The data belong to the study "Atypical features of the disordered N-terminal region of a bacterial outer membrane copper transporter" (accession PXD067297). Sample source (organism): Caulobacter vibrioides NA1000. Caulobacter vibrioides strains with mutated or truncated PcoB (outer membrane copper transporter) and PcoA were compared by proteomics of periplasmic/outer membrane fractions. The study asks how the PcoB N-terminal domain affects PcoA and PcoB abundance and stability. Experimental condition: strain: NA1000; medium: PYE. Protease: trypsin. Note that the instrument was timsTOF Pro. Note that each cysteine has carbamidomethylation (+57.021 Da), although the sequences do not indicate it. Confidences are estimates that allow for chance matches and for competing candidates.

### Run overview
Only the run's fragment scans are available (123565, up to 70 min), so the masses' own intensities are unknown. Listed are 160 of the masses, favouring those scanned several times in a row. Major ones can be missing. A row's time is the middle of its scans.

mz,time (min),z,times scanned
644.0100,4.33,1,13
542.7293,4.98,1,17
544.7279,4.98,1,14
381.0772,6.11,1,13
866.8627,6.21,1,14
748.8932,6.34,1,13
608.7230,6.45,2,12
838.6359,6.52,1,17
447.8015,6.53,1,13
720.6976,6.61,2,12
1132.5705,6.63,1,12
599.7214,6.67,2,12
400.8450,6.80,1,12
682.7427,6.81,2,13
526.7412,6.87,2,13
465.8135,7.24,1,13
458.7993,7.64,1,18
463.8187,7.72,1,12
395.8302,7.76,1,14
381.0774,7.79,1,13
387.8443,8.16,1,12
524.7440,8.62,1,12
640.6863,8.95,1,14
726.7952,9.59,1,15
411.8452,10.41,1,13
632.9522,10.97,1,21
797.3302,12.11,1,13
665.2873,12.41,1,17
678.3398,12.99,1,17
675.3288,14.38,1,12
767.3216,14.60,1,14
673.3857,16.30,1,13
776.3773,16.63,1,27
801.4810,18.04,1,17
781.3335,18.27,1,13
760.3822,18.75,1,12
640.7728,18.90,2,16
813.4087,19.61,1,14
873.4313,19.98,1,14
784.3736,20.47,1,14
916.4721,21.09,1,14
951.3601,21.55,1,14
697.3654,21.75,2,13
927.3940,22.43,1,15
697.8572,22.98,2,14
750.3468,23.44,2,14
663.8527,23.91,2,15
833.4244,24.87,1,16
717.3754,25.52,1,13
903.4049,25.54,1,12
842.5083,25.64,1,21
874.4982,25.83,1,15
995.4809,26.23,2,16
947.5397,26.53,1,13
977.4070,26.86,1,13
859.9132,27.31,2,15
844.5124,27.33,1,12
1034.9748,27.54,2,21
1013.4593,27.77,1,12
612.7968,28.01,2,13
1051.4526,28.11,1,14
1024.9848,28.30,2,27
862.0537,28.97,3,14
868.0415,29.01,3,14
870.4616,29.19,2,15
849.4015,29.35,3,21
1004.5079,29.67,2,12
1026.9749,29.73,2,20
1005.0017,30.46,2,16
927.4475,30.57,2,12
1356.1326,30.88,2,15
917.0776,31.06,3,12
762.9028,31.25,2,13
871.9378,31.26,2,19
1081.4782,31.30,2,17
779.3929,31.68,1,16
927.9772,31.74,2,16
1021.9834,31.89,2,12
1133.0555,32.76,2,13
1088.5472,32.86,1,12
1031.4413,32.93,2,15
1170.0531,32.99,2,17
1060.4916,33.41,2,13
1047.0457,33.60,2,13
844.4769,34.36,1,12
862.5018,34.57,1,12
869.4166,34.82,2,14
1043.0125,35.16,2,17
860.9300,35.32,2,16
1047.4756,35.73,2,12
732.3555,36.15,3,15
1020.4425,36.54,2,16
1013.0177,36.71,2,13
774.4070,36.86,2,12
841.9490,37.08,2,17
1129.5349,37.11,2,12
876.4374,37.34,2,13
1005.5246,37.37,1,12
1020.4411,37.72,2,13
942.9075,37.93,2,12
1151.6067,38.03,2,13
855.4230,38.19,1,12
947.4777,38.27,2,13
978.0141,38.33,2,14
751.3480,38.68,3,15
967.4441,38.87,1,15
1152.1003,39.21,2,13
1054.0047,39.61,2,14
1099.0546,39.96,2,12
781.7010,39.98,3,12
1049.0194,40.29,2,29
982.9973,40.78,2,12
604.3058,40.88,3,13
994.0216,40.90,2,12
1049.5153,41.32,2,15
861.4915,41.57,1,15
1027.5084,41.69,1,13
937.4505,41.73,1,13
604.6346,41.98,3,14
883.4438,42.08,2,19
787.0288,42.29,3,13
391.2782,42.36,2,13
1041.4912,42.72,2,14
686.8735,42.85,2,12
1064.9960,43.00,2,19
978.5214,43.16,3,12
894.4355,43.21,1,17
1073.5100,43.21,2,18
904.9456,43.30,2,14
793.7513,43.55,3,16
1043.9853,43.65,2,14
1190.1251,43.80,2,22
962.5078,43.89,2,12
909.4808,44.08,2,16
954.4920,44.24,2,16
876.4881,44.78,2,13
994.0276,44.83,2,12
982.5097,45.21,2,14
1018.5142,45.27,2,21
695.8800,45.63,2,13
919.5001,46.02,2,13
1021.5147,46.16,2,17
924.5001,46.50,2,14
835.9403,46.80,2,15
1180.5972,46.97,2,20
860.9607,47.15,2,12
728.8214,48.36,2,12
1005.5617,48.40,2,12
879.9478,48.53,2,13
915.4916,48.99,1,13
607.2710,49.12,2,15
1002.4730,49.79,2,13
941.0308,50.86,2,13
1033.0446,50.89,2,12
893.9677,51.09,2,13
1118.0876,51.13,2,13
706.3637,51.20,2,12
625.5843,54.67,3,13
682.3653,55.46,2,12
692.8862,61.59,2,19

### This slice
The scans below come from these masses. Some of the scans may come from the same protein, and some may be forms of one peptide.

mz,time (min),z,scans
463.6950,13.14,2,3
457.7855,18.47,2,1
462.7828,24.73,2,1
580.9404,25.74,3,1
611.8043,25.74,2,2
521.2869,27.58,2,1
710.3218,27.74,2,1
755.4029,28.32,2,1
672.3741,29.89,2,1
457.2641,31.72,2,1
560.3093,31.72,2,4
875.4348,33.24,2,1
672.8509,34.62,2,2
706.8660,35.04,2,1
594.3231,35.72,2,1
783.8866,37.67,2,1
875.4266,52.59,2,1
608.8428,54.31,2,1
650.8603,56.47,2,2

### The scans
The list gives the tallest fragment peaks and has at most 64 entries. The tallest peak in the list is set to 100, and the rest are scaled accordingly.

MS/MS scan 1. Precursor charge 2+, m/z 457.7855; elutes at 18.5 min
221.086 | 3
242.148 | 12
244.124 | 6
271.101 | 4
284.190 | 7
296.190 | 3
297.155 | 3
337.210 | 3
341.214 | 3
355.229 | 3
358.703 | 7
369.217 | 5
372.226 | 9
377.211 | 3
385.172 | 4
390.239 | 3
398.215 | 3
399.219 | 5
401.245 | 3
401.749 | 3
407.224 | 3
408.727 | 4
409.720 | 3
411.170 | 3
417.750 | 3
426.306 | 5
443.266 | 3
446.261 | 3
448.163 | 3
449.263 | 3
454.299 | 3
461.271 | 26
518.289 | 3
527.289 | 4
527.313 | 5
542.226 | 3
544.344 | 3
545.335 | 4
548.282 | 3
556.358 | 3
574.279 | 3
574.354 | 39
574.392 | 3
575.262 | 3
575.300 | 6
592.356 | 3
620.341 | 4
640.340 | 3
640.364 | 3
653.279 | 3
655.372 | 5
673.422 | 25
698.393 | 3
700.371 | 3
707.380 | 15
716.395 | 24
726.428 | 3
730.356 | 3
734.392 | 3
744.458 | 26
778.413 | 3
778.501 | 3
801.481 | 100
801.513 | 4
Possible peptides:
  IGAVLADKK (0.99)
Protein: pyridoxal kinase (CCNA_00256, A0A0H3C5I0)
Ion assignments:
242.148	b(3)
337.210	y(6) 2+
341.214	b(4)
372.226	y(3)-H2O
390.239	y(3)
401.245	y(8) 2+
426.306	a(5)
443.266	y(4)-H2O
454.299	b(5)
461.271	y(4)
574.354	y(5)
640.364	b(7)
673.422	y(6)
744.458	y(7)
801.481	y(8)

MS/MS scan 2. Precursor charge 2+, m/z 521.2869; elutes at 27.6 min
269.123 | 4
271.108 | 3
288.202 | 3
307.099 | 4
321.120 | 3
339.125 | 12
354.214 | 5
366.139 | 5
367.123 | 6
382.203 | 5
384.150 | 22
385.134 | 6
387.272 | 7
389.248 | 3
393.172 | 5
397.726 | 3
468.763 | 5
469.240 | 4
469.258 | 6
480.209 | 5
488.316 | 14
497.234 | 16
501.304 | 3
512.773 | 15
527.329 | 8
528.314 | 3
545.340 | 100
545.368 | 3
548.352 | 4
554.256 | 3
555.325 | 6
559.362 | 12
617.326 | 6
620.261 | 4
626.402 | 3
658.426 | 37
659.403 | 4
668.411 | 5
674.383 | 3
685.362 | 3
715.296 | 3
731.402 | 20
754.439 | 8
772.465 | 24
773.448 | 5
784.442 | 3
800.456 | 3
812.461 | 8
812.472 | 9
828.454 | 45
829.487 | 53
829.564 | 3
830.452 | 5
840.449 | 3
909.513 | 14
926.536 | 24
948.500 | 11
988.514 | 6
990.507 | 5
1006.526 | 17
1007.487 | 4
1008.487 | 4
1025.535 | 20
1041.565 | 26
Possible peptides:
  DPGNLGTVIR (0.99)
Protein: 23S rRNA methyltransferase (CCNA_01245, A0A0H3C6W2)
Ion assignments:
269.123	internal-PGN
288.202	y(2)
366.139	b(4)-H2O
367.123	b(4)-NH3
384.150	b(4)
387.272	y(3)
469.240	a(5)
480.209	b(5)-NH3
488.316	y(4)
497.234	b(5)
512.773	precursor-NH3 2+
527.329	y(5)-H2O
528.314	y(5)-NH3
545.340	y(5)
554.256	b(6)
658.426	y(6)
772.465	y(7)
812.461	y(8)-NH3
829.487	y(8)
909.513	y(9)-NH3
926.536	y(9)
1041.565	precursor

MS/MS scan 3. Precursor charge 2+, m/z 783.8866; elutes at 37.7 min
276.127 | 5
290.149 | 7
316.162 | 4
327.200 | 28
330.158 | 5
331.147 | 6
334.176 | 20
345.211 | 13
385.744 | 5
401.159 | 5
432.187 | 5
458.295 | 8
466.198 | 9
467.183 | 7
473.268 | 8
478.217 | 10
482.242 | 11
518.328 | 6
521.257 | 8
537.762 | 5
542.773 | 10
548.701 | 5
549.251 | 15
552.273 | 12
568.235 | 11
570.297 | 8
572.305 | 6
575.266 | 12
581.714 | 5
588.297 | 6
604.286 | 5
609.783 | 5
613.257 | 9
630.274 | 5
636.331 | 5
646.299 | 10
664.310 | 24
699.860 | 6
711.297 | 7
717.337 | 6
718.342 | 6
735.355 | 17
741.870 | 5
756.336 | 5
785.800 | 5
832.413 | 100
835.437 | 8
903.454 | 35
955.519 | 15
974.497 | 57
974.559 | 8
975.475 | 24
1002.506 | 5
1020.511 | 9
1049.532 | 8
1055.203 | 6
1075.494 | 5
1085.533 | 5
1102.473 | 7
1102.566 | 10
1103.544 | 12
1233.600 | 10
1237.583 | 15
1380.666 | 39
Possible peptides:
  SVFMQAAPFDGAPTK (0.99)
Protein: Aminoacyl peptidase (CCNA_02753, A0A0H3C9W9)
Ion assignments:
316.162	b(3)-H2O
327.200	y(3)-H2O
331.147	internal-MQA
334.176	b(3)
345.211	y(3)
473.268	y(5)
542.773	y(11)-H2O 2+
570.297	y(6)-H2O
575.266	b(5)-H2O
588.297	y(6)
646.299	b(6)-H2O
664.310	b(6)
717.337	b(7)-H2O
718.342	y(7)-NH3
735.355	b(7)
832.413	b(8)
903.454	y(9)
974.497	y(10)
1085.533	y(11)-NH3
1102.566	y(11)
1233.600	y(12)
1380.666	y(13)

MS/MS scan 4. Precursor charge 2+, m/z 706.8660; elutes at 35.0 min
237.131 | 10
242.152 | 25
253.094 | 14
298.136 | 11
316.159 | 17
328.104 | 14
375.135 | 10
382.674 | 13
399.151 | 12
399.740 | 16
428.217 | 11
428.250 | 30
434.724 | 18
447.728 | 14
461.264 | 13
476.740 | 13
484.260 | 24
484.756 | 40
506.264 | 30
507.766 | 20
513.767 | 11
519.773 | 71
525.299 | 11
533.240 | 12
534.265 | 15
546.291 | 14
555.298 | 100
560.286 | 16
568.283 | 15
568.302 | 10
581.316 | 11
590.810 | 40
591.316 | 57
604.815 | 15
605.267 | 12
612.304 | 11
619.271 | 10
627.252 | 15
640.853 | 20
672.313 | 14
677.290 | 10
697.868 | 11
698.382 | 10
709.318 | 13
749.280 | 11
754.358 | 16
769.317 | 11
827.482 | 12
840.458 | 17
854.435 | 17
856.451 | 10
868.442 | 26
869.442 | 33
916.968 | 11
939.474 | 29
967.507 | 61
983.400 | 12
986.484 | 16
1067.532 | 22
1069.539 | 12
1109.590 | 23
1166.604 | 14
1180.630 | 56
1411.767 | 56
Possible peptides:
  LKDAPDDLVAAAVD (0.99)
Protein: Thiamine-phosphate synthase (thiE, A0A0H3CD41)
Ion assignments:
399.151	internal-DAPD
428.217	y(5)-H2O
428.250	b(4)
434.724	b(8) 2+
484.260	b(9) 2+
519.773	b(10) 2+
525.299	b(5)
546.291	b(11)-H2O 2+
555.298	b(11) 2+
590.810	b(12) 2+
591.316	b(12) 2+ isotope
697.868	precursor-H2O 2+
868.442	b(8)
967.507	b(9)
1109.590	b(11)
1180.630	b(12)

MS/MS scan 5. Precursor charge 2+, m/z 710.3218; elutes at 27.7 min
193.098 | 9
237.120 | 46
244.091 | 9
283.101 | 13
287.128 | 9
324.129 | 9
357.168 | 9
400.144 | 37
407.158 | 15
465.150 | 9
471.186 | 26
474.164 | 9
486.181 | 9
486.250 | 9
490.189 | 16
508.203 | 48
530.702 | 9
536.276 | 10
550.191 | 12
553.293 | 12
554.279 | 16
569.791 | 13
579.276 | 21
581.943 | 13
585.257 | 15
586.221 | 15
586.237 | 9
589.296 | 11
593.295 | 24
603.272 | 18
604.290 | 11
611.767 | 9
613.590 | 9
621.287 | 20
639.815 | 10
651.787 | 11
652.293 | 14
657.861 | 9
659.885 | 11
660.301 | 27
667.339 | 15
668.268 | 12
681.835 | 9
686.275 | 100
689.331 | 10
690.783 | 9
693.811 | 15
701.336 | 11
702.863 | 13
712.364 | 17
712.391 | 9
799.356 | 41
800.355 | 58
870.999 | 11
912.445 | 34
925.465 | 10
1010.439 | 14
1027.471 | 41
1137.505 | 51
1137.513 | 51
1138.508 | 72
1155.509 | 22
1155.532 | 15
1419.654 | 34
Possible peptides:
  TYQDLLTNAHDE (0.99)
Protein: Aminoacyl peptidase (CCNA_02753, A0A0H3C9W9)
Ion assignments:
237.120	a(2)
244.091	internal-QD
324.129	internal-AHD
400.144	y(3)
407.158	internal-YQD
471.186	y(4)
490.189	b(4)-H2O
508.203	b(4)
579.276	b(10) 2+
593.295	a(5)
603.272	b(5)-H2O
621.287	b(5)
668.268	y(6)-H2O
686.275	y(6)
799.356	y(7)
912.445	y(8)
1010.439	y(9)-NH3
1027.471	y(9)
1137.513	y(10)-H2O
1138.508	y(10)-NH3
1155.532	y(10)

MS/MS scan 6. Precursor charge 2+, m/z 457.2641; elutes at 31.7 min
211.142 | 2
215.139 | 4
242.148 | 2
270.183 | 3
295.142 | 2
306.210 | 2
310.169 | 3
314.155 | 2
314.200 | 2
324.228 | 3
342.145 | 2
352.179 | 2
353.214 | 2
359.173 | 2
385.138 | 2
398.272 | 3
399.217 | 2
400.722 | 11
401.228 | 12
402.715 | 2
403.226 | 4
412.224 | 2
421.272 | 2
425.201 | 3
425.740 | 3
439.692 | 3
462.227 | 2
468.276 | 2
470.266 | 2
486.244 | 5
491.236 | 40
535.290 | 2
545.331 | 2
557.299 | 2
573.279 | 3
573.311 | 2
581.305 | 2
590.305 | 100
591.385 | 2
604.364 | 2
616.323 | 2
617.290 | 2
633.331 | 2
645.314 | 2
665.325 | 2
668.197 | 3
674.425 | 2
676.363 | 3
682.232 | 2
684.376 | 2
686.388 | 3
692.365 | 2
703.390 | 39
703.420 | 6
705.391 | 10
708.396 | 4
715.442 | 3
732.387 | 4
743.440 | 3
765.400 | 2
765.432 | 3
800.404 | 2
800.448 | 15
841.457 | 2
Possible peptides:
  LPIVGMGAR (0.95)
Protein: pyridoxal kinase (CCNA_00256, A0A0H3C5I0)
Ion assignments:
211.142	b(2)
270.183	internal-IVG
324.228	b(3)
400.722	y(8) 2+
491.236	y(5)
573.279	y(6)-NH3
590.305	y(6)
703.390	y(7)
800.448	y(8)

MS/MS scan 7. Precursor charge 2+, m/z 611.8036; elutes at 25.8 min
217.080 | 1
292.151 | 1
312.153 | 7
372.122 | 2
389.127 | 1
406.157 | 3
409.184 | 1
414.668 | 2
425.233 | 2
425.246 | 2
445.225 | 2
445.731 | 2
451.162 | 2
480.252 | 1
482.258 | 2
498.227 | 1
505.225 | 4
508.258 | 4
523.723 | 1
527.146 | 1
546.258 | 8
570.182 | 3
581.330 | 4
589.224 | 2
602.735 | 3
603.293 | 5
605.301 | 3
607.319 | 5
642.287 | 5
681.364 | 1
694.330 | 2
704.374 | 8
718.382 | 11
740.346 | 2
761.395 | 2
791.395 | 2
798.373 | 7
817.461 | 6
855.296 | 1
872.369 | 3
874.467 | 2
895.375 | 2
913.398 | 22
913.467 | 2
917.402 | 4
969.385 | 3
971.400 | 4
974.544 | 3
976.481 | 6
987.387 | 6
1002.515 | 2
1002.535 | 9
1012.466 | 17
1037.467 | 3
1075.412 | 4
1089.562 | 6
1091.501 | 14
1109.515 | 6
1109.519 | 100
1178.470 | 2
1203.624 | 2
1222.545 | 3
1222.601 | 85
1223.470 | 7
Possible peptides:
  LPVDGVHVGQSD (0.99)
Protein: Thiamine-phosphate synthase (thiE, A0A0H3CD41)
Ion assignments:
312.153	internal-PVD
389.127	y(4)-NH3
406.157	y(4)
409.184	internal-DGVH
425.233	b(4)
482.258	b(5)
498.227	y(10)-NH3 2+
505.225	y(5)
546.258	y(11)-H2O 2+
581.330	b(6)
603.293	precursor-NH3 2+
605.301	internal-PVDGVH
642.287	y(6)
718.382	b(7)
798.373	y(8)
817.461	b(8)
874.467	b(9)
895.375	y(9)-H2O
913.398	y(9)
974.544	a(10)
1002.535	b(10)
1012.466	y(10)
1089.562	b(11)
1091.501	y(11)-H2O
1109.519	y(11)
1222.601	precursor

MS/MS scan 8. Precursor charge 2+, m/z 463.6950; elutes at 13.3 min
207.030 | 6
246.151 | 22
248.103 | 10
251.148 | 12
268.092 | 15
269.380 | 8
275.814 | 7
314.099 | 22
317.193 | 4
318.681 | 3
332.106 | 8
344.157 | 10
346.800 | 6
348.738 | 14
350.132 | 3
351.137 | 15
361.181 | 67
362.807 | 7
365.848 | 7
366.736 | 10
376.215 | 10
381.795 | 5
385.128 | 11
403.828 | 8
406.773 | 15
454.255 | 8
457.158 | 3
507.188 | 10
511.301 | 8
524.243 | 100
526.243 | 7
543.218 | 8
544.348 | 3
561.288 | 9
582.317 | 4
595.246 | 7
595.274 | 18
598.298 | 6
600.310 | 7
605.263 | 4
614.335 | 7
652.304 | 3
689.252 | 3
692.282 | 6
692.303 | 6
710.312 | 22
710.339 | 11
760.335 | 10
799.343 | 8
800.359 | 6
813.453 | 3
Possible peptides:
  ESDAYDAR (0.99)
Protein: Lipoprotein (CCNA_01344, A0A0H3C7V0)
Ion assignments:
246.151	y(2)
314.099	b(3)-H2O
332.106	b(3)
344.157	y(3)-NH3
350.132	internal-DAY
361.181	y(3)
385.128	b(4)-H2O
524.243	y(4)
595.274	y(5)
692.303	y(6)-H2O
710.312	y(6)

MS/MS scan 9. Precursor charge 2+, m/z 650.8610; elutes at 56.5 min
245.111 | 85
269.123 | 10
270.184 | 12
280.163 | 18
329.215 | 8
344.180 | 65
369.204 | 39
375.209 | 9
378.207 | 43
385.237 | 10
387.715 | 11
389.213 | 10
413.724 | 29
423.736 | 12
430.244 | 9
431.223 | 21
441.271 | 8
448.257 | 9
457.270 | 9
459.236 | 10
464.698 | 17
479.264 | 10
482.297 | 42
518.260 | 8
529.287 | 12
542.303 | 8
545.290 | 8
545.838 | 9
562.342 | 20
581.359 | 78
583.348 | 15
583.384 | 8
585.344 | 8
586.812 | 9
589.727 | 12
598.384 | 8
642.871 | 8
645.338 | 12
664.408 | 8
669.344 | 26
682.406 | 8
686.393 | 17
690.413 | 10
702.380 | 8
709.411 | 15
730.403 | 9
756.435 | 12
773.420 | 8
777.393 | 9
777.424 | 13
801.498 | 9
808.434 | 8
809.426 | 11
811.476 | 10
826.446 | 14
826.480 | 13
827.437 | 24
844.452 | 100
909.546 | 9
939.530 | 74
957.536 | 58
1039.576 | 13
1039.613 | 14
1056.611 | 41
Possible peptides:
  QVFTPLSAIVPE (0.99)
Protein: 23S rRNA methyltransferase (CCNA_01245, A0A0H3C6W2)
Ion assignments:
245.111	y(2)
344.180	y(3)
375.209	b(3)
457.270	y(4)
482.297	internal-PLSAI
686.393	b(6)
773.420	b(7)
826.446	b(8)-H2O
827.437	b(8)-NH3
844.452	b(8)
939.530	b(9)-H2O
957.536	b(9)
1039.576	b(10)-NH3
1056.611	b(10)

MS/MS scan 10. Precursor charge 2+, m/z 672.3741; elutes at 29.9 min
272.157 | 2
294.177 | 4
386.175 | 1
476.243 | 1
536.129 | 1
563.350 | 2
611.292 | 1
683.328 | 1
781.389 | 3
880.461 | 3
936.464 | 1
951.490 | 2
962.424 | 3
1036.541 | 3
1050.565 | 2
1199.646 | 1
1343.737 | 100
Possible peptides:
  RDNPQAVVAVFK (0.90)
Protein: 23S rRNA methyltransferase (CCNA_01245, A0A0H3C6W2)
Ion assignments:
294.177	y(2)
386.175	b(3)
476.243	b(9) 2+
563.350	y(5)
611.292	b(5)
781.389	b(7)
880.461	b(8)
951.490	b(9)
1050.565	b(10)
1343.737	precursor

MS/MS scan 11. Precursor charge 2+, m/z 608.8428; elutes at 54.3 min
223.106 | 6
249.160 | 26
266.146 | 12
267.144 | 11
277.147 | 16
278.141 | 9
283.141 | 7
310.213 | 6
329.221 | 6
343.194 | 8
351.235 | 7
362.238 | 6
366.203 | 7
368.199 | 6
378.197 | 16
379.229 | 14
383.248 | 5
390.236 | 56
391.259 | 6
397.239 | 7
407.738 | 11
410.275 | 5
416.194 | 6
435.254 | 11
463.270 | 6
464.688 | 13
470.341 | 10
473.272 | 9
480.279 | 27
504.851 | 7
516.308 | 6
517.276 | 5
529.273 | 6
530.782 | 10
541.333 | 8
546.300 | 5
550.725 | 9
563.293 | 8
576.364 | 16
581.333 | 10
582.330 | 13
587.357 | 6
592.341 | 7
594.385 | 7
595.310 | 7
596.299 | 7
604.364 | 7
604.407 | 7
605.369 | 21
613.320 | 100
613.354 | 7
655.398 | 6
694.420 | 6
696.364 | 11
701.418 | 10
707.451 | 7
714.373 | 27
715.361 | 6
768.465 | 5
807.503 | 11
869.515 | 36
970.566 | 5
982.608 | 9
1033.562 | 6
Possible peptides:
  LYLITPPALTD (0.99)
Protein: Thiamine-phosphate synthase (thiE, A0A0H3CD41)
Ion assignments:
249.160	a(2)
362.238	a(3)
390.236	b(3)
595.310	y(6)-H2O
604.364	b(5)
613.320	y(6)
696.364	y(7)-H2O
701.418	b(6)
714.373	y(7)
869.515	b(8)
982.608	b(9)

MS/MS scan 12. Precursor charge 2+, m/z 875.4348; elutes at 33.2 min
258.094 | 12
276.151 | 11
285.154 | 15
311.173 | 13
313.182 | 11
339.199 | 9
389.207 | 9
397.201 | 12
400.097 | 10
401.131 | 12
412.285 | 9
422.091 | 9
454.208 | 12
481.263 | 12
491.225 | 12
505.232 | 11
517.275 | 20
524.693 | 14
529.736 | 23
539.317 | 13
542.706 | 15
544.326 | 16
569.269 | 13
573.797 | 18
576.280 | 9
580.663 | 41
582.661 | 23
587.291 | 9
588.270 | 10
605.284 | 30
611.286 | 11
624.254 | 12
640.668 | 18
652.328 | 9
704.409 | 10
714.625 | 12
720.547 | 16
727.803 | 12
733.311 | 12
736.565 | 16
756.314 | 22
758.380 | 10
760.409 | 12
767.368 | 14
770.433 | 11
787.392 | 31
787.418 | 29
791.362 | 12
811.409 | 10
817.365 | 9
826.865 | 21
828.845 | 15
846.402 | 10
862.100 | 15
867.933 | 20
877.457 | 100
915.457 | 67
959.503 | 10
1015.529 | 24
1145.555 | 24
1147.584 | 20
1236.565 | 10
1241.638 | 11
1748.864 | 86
Possible peptides:
  AYAADLMVQAQADQVR (0.65)
Protein: Endoglucanase H (CCNA_02137, A0A0H3C9N9), if the peptide is right
Ion assignments:
517.275	y(4)
587.291	b(6)-H2O
605.284	b(6)
758.380	y(14) 2+
787.418	y(7)
915.457	y(8)
1145.555	y(10)
1241.638	y(11)-NH3

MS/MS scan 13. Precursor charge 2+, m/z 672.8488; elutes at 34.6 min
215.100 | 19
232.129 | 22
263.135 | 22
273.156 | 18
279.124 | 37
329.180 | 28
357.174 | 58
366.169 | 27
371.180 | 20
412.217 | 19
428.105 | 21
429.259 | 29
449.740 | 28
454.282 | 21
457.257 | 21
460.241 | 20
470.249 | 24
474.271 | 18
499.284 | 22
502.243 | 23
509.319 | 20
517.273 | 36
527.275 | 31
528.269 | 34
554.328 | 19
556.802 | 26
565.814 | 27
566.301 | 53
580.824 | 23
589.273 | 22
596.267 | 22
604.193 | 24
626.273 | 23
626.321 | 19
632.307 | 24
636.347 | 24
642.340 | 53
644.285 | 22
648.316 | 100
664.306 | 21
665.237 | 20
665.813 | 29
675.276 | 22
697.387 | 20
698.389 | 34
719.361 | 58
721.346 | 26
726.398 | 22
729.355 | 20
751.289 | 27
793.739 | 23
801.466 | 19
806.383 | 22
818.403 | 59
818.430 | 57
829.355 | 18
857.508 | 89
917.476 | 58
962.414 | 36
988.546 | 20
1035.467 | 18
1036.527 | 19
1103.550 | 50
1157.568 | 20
Possible peptides:
  AAVDAVVAMGVADR (0.99)
Protein: Aminoacyl peptidase (CCNA_02753, A0A0H3C9W9)
Ion assignments:
329.180	a(4)
357.174	b(4)
499.284	a(6)
517.273	y(5)
527.275	b(6)
648.316	y(6)
697.387	b(8)
719.361	y(7)
818.430	y(8)
917.476	y(9)
1103.550	y(11)

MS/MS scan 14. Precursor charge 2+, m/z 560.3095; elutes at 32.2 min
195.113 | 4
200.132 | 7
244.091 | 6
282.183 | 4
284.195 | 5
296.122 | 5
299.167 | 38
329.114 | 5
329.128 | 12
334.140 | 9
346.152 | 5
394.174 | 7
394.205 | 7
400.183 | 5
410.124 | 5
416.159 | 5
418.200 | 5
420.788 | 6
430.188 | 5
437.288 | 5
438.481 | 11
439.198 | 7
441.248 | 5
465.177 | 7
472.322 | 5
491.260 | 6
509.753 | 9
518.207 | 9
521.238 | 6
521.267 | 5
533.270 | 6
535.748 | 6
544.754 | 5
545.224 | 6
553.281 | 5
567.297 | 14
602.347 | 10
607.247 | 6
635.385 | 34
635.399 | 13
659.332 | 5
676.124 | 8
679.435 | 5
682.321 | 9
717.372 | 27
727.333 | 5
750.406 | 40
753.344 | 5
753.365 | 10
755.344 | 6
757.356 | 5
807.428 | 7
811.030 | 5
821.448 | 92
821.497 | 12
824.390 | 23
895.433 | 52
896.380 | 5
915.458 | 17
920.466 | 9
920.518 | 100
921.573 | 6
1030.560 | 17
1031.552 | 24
Possible peptides:
  AQVADYALLR (0.99)
Protein: Lipoprotein (CCNA_01344, A0A0H3C7V0)
Ion assignments:
299.167	b(3)
472.322	y(4)
635.385	y(5)
750.406	y(6)
821.448	y(7)
920.518	y(8)
1030.560	y(9)-H2O
1031.552	y(9)-NH3

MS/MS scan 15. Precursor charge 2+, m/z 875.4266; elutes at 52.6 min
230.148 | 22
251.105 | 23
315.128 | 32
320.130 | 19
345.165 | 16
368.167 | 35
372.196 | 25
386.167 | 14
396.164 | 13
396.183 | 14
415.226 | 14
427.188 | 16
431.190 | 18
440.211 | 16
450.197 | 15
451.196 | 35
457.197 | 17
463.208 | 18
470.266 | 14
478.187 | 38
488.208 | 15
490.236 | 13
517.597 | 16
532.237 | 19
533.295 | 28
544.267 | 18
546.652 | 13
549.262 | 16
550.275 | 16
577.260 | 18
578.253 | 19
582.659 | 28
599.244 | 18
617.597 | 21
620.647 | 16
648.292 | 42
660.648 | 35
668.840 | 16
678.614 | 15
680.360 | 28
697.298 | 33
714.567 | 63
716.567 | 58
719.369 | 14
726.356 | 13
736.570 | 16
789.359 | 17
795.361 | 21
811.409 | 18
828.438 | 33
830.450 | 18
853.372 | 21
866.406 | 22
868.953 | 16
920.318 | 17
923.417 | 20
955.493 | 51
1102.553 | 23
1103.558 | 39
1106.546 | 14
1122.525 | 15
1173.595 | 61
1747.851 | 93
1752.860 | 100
Possible peptides:
  AGADYVAFGAFFPTSTK (0.99)
Protein: Thiamine-phosphate synthase (thiE, A0A0H3CD41)
Ion assignments:
230.148	y(2)-H2O
315.128	b(4)
450.197	a(5)
478.187	b(5)
533.295	y(5)
549.262	a(6)
577.260	b(6)
648.292	b(7)
680.360	y(6)
795.361	b(8)
811.409	y(15) 2+
866.406	precursor-H2O 2+
923.417	b(10)
955.493	y(9)
1102.553	y(10)
1173.595	y(11)

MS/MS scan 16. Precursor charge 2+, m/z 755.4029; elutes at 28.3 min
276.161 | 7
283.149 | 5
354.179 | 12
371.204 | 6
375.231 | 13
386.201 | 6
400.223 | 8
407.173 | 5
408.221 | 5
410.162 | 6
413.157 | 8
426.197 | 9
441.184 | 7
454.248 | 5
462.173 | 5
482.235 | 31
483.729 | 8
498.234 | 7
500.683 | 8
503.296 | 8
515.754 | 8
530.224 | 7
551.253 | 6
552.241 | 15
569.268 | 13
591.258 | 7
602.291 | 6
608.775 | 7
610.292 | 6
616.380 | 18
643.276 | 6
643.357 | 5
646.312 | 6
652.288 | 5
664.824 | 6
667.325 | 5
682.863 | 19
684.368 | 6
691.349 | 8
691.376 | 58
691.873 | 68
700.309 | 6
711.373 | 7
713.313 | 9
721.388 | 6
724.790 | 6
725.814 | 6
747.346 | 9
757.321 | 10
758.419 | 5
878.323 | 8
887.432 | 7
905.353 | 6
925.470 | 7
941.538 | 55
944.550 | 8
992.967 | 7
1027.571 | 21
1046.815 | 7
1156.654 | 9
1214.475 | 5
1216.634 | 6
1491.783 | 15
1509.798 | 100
Possible peptides:
  AGPQQSPDIIQVTR (0.99)
Protein: Endoglucanase H (CCNA_02137, A0A0H3C9N9)
Ion assignments:
276.161	y(2)
354.179	b(4)
375.231	y(3)
482.235	b(5)
503.296	y(4)
551.253	b(6)-H2O
552.241	b(6)-NH3
569.268	b(6)
616.380	y(5)
682.863	y(12)-NH3 2+
691.376	y(12) 2+
691.873	y(12) 2+ isotope
711.373	y(13)-NH3 2+
941.538	y(8)
1156.654	y(10)
1216.634	b(12)-H2O
1509.798	precursor

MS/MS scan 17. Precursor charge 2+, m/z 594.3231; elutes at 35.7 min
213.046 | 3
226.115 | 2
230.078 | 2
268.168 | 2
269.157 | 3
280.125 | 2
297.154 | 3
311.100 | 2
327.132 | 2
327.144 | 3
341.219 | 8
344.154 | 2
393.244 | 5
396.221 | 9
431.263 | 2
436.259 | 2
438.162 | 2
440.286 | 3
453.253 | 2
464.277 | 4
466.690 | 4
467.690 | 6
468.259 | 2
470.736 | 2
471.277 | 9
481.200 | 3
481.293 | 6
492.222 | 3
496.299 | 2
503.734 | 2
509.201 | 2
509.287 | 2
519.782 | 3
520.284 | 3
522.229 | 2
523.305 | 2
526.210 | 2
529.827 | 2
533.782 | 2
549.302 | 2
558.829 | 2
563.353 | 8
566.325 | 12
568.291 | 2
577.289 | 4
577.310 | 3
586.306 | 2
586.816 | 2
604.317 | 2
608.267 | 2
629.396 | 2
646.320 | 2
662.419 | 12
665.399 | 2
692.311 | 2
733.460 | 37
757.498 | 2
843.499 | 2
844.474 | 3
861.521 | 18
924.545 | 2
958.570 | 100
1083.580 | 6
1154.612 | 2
Possible peptides:
  DNPQAVVAVFK (0.99)
Protein: 23S rRNA methyltransferase (CCNA_01245, A0A0H3C6W2)
Ion assignments:
230.078	b(2)
297.154	internal-PQA
327.132	b(3)
341.219	internal-AVVA
393.244	y(3)
396.221	internal-PQAV
431.263	y(8) 2+
438.162	b(4)-NH3
471.277	y(9)-NH3 2+
509.201	b(5)-NH3
563.353	y(5)
566.325	internal-PQAVVA
608.267	b(6)-NH3
662.419	y(6)
733.460	y(7)
861.521	y(8)
958.570	y(9)

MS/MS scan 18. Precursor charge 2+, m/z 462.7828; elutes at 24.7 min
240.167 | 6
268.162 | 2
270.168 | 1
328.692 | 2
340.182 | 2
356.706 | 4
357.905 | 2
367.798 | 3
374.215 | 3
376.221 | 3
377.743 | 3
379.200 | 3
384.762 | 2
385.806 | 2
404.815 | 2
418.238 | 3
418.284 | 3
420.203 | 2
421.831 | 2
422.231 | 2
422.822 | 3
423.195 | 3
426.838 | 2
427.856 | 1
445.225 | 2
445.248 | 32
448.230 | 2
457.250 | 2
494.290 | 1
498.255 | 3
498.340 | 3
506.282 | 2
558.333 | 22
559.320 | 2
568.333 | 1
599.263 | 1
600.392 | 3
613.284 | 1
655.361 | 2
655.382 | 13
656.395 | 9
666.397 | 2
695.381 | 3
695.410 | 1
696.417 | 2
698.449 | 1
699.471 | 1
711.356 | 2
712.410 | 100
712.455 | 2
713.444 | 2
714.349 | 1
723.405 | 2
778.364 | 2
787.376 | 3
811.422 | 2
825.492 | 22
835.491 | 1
Possible peptides:
  VLGPIAQAR (0.99)
Protein: Thiamine-phosphate synthase (thiE, A0A0H3CD41)
Ion assignments:
268.162	internal-LGP
356.706	y(7) 2+
374.215	y(3)
445.248	y(4)
558.333	y(5)
655.382	y(6)
695.381	y(7)-NH3
712.410	y(7)
825.492	y(8)

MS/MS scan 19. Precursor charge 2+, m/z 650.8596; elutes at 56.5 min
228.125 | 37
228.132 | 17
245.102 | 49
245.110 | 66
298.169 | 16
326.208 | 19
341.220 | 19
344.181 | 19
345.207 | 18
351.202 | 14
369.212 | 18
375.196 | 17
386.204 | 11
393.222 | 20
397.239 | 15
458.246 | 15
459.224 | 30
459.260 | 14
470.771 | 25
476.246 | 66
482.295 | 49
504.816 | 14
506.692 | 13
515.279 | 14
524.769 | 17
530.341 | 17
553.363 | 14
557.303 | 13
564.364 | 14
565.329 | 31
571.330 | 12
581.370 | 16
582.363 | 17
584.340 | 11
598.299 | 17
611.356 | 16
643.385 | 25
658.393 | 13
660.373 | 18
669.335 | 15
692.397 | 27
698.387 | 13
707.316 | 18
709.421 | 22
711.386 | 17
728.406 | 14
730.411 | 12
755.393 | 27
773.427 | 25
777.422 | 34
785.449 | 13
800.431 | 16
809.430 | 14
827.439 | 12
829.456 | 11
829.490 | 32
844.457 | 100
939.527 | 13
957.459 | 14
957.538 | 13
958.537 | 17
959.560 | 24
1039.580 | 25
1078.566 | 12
Same precursor as scan 9 and at about the same time. Recurring here: scan 9's b(7), b(8), b(9), y(2) and y(3).
Possible peptides:
  QVFTPLSAIVPE (0.99)
Protein: 23S rRNA methyltransferase (CCNA_01245, A0A0H3C6W2)
Ion assignments:
228.132	b(2)
245.110	y(2)
344.181	y(3)
369.212	internal-PLSA
375.196	b(3)
458.246	b(4)-H2O
459.224	b(4)-NH3
476.246	b(4)
482.295	internal-PLSAI
728.406	y(7)
755.393	b(7)-H2O
773.427	b(7)
827.439	b(8)-NH3
844.457	b(8)
939.527	b(9)-H2O
957.538	b(9)
1039.580	b(10)-NH3

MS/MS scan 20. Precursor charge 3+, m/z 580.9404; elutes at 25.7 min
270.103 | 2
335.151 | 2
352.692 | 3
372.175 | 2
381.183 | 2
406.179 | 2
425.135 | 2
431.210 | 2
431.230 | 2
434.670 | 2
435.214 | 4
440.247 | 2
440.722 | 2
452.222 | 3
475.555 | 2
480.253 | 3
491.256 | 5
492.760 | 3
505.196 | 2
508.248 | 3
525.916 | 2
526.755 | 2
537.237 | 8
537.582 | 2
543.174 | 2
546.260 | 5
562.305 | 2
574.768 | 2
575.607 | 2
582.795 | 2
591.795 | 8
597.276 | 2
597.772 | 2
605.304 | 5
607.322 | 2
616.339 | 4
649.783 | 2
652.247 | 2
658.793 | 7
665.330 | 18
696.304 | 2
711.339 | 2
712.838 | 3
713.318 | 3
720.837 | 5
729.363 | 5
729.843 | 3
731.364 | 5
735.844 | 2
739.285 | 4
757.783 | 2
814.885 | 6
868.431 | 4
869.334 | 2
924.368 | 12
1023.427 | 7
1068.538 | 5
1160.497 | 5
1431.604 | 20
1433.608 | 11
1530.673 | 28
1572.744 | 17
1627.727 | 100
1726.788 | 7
Against scan 7, the neutral mass is about 518.21 Da heavier. Moved by the same mass: scan 7's y(4) to 924.368 (y(8) here), y(5) to 1023.427 (y(9) here), y(6) to 1160.497 (y(10) here), y(9) to 1431.604 (y(13) here), y(10) to 1530.673 (y(14) here).
Possible peptides:
  LPVDGVHVGQSDMACR (0.99)
Protein: Thiamine-phosphate synthase (thiE, A0A0H3CD41)
Ion assignments:
335.151	y(2)
406.179	y(3)
492.760	b(10)-H2O 2+
537.237	y(4)
605.304	internal-PVDGVH
649.783	y(12)-H2O 2+
652.247	y(5)
658.793	y(12) 2+
739.285	y(6)
924.368	y(8)
1023.427	y(9)
1160.497	y(10)
1431.604	y(13)
1530.673	y(14)
1627.727	y(15)

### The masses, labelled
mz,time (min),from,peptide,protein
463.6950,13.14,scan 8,ESDAYDAR,Lipoprotein (A0A0H3C7V0)
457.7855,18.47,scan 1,IGAVLADKK,pyridoxal kinase (A0A0H3C5I0)
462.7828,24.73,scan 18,VLGPIAQAR,thiE
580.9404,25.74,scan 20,LPVDGVHVGQSDMACR,thiE
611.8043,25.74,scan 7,LPVDGVHVGQSD,thiE
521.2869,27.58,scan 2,DPGNLGTVIR,23S rRNA methyltransferase (A0A0H3C6W2)
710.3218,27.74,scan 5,TYQDLLTNAHDE,Aminoacyl peptidase (A0A0H3C9W9)
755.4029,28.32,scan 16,AGPQQSPDIIQVTR,Endoglucanase H (A0A0H3C9N9)
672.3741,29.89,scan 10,RDNPQAVVAVFK,23S rRNA methyltransferase (A0A0H3C6W2)
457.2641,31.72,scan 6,LPIVGMGAR,pyridoxal kinase (A0A0H3C5I0)
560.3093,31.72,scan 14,AQVADYALLR,Lipoprotein (A0A0H3C7V0)
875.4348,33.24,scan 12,AYAADLMVQAQADQVR (uncertain),"Endoglucanase H (A0A0H3C9N9), if the peptide is right"
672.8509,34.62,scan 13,AAVDAVVAMGVADR,Aminoacyl peptidase (A0A0H3C9W9)
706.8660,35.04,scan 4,LKDAPDDLVAAAVD,thiE
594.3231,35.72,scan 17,DNPQAVVAVFK,23S rRNA methyltransferase (A0A0H3C6W2)
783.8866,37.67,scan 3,SVFMQAAPFDGAPTK,Aminoacyl peptidase (A0A0H3C9W9)
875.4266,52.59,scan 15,AGADYVAFGAFFPTSTK,thiE
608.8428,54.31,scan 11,LYLITPPALTD,thiE
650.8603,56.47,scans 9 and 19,QVFTPLSAIVPE,23S rRNA methyltransferase (A0A0H3C6W2)

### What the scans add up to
- Scans 1 and 6: 2 peptides of pyridoxal kinase (CCNA_00256, A0A0H3C5I0). These scans cover residues 192-200 and 261-269 of its 283 residues.
- Scans 2, 9, 10, 17 and 19: 4 peptides of 23S rRNA methyltransferase (CCNA_01245, A0A0H3C6W2). These scans cover residues 93-116 and 129-138 of its 263 residues.
- Scans 3, 5 and 13: 3 peptides of Aminoacyl peptidase (CCNA_02753, A0A0H3C9W9). These scans cover residues 221-232, 362-376 and 658-671 of its 819 residues.
- Scans 4, 7, 11, 15, 18 and 20: 6 peptides of Thiamine-phosphate synthase (thiE, A0A0H3CD41). These scans cover residues 7-17, 41-63, 79-94 and 122-138 of its 214 residues.
- Scans 8 and 14: 2 peptides of Lipoprotein (CCNA_01344, A0A0H3C7V0). These scans cover residues 71-80 and 158-165 of its 178 residues.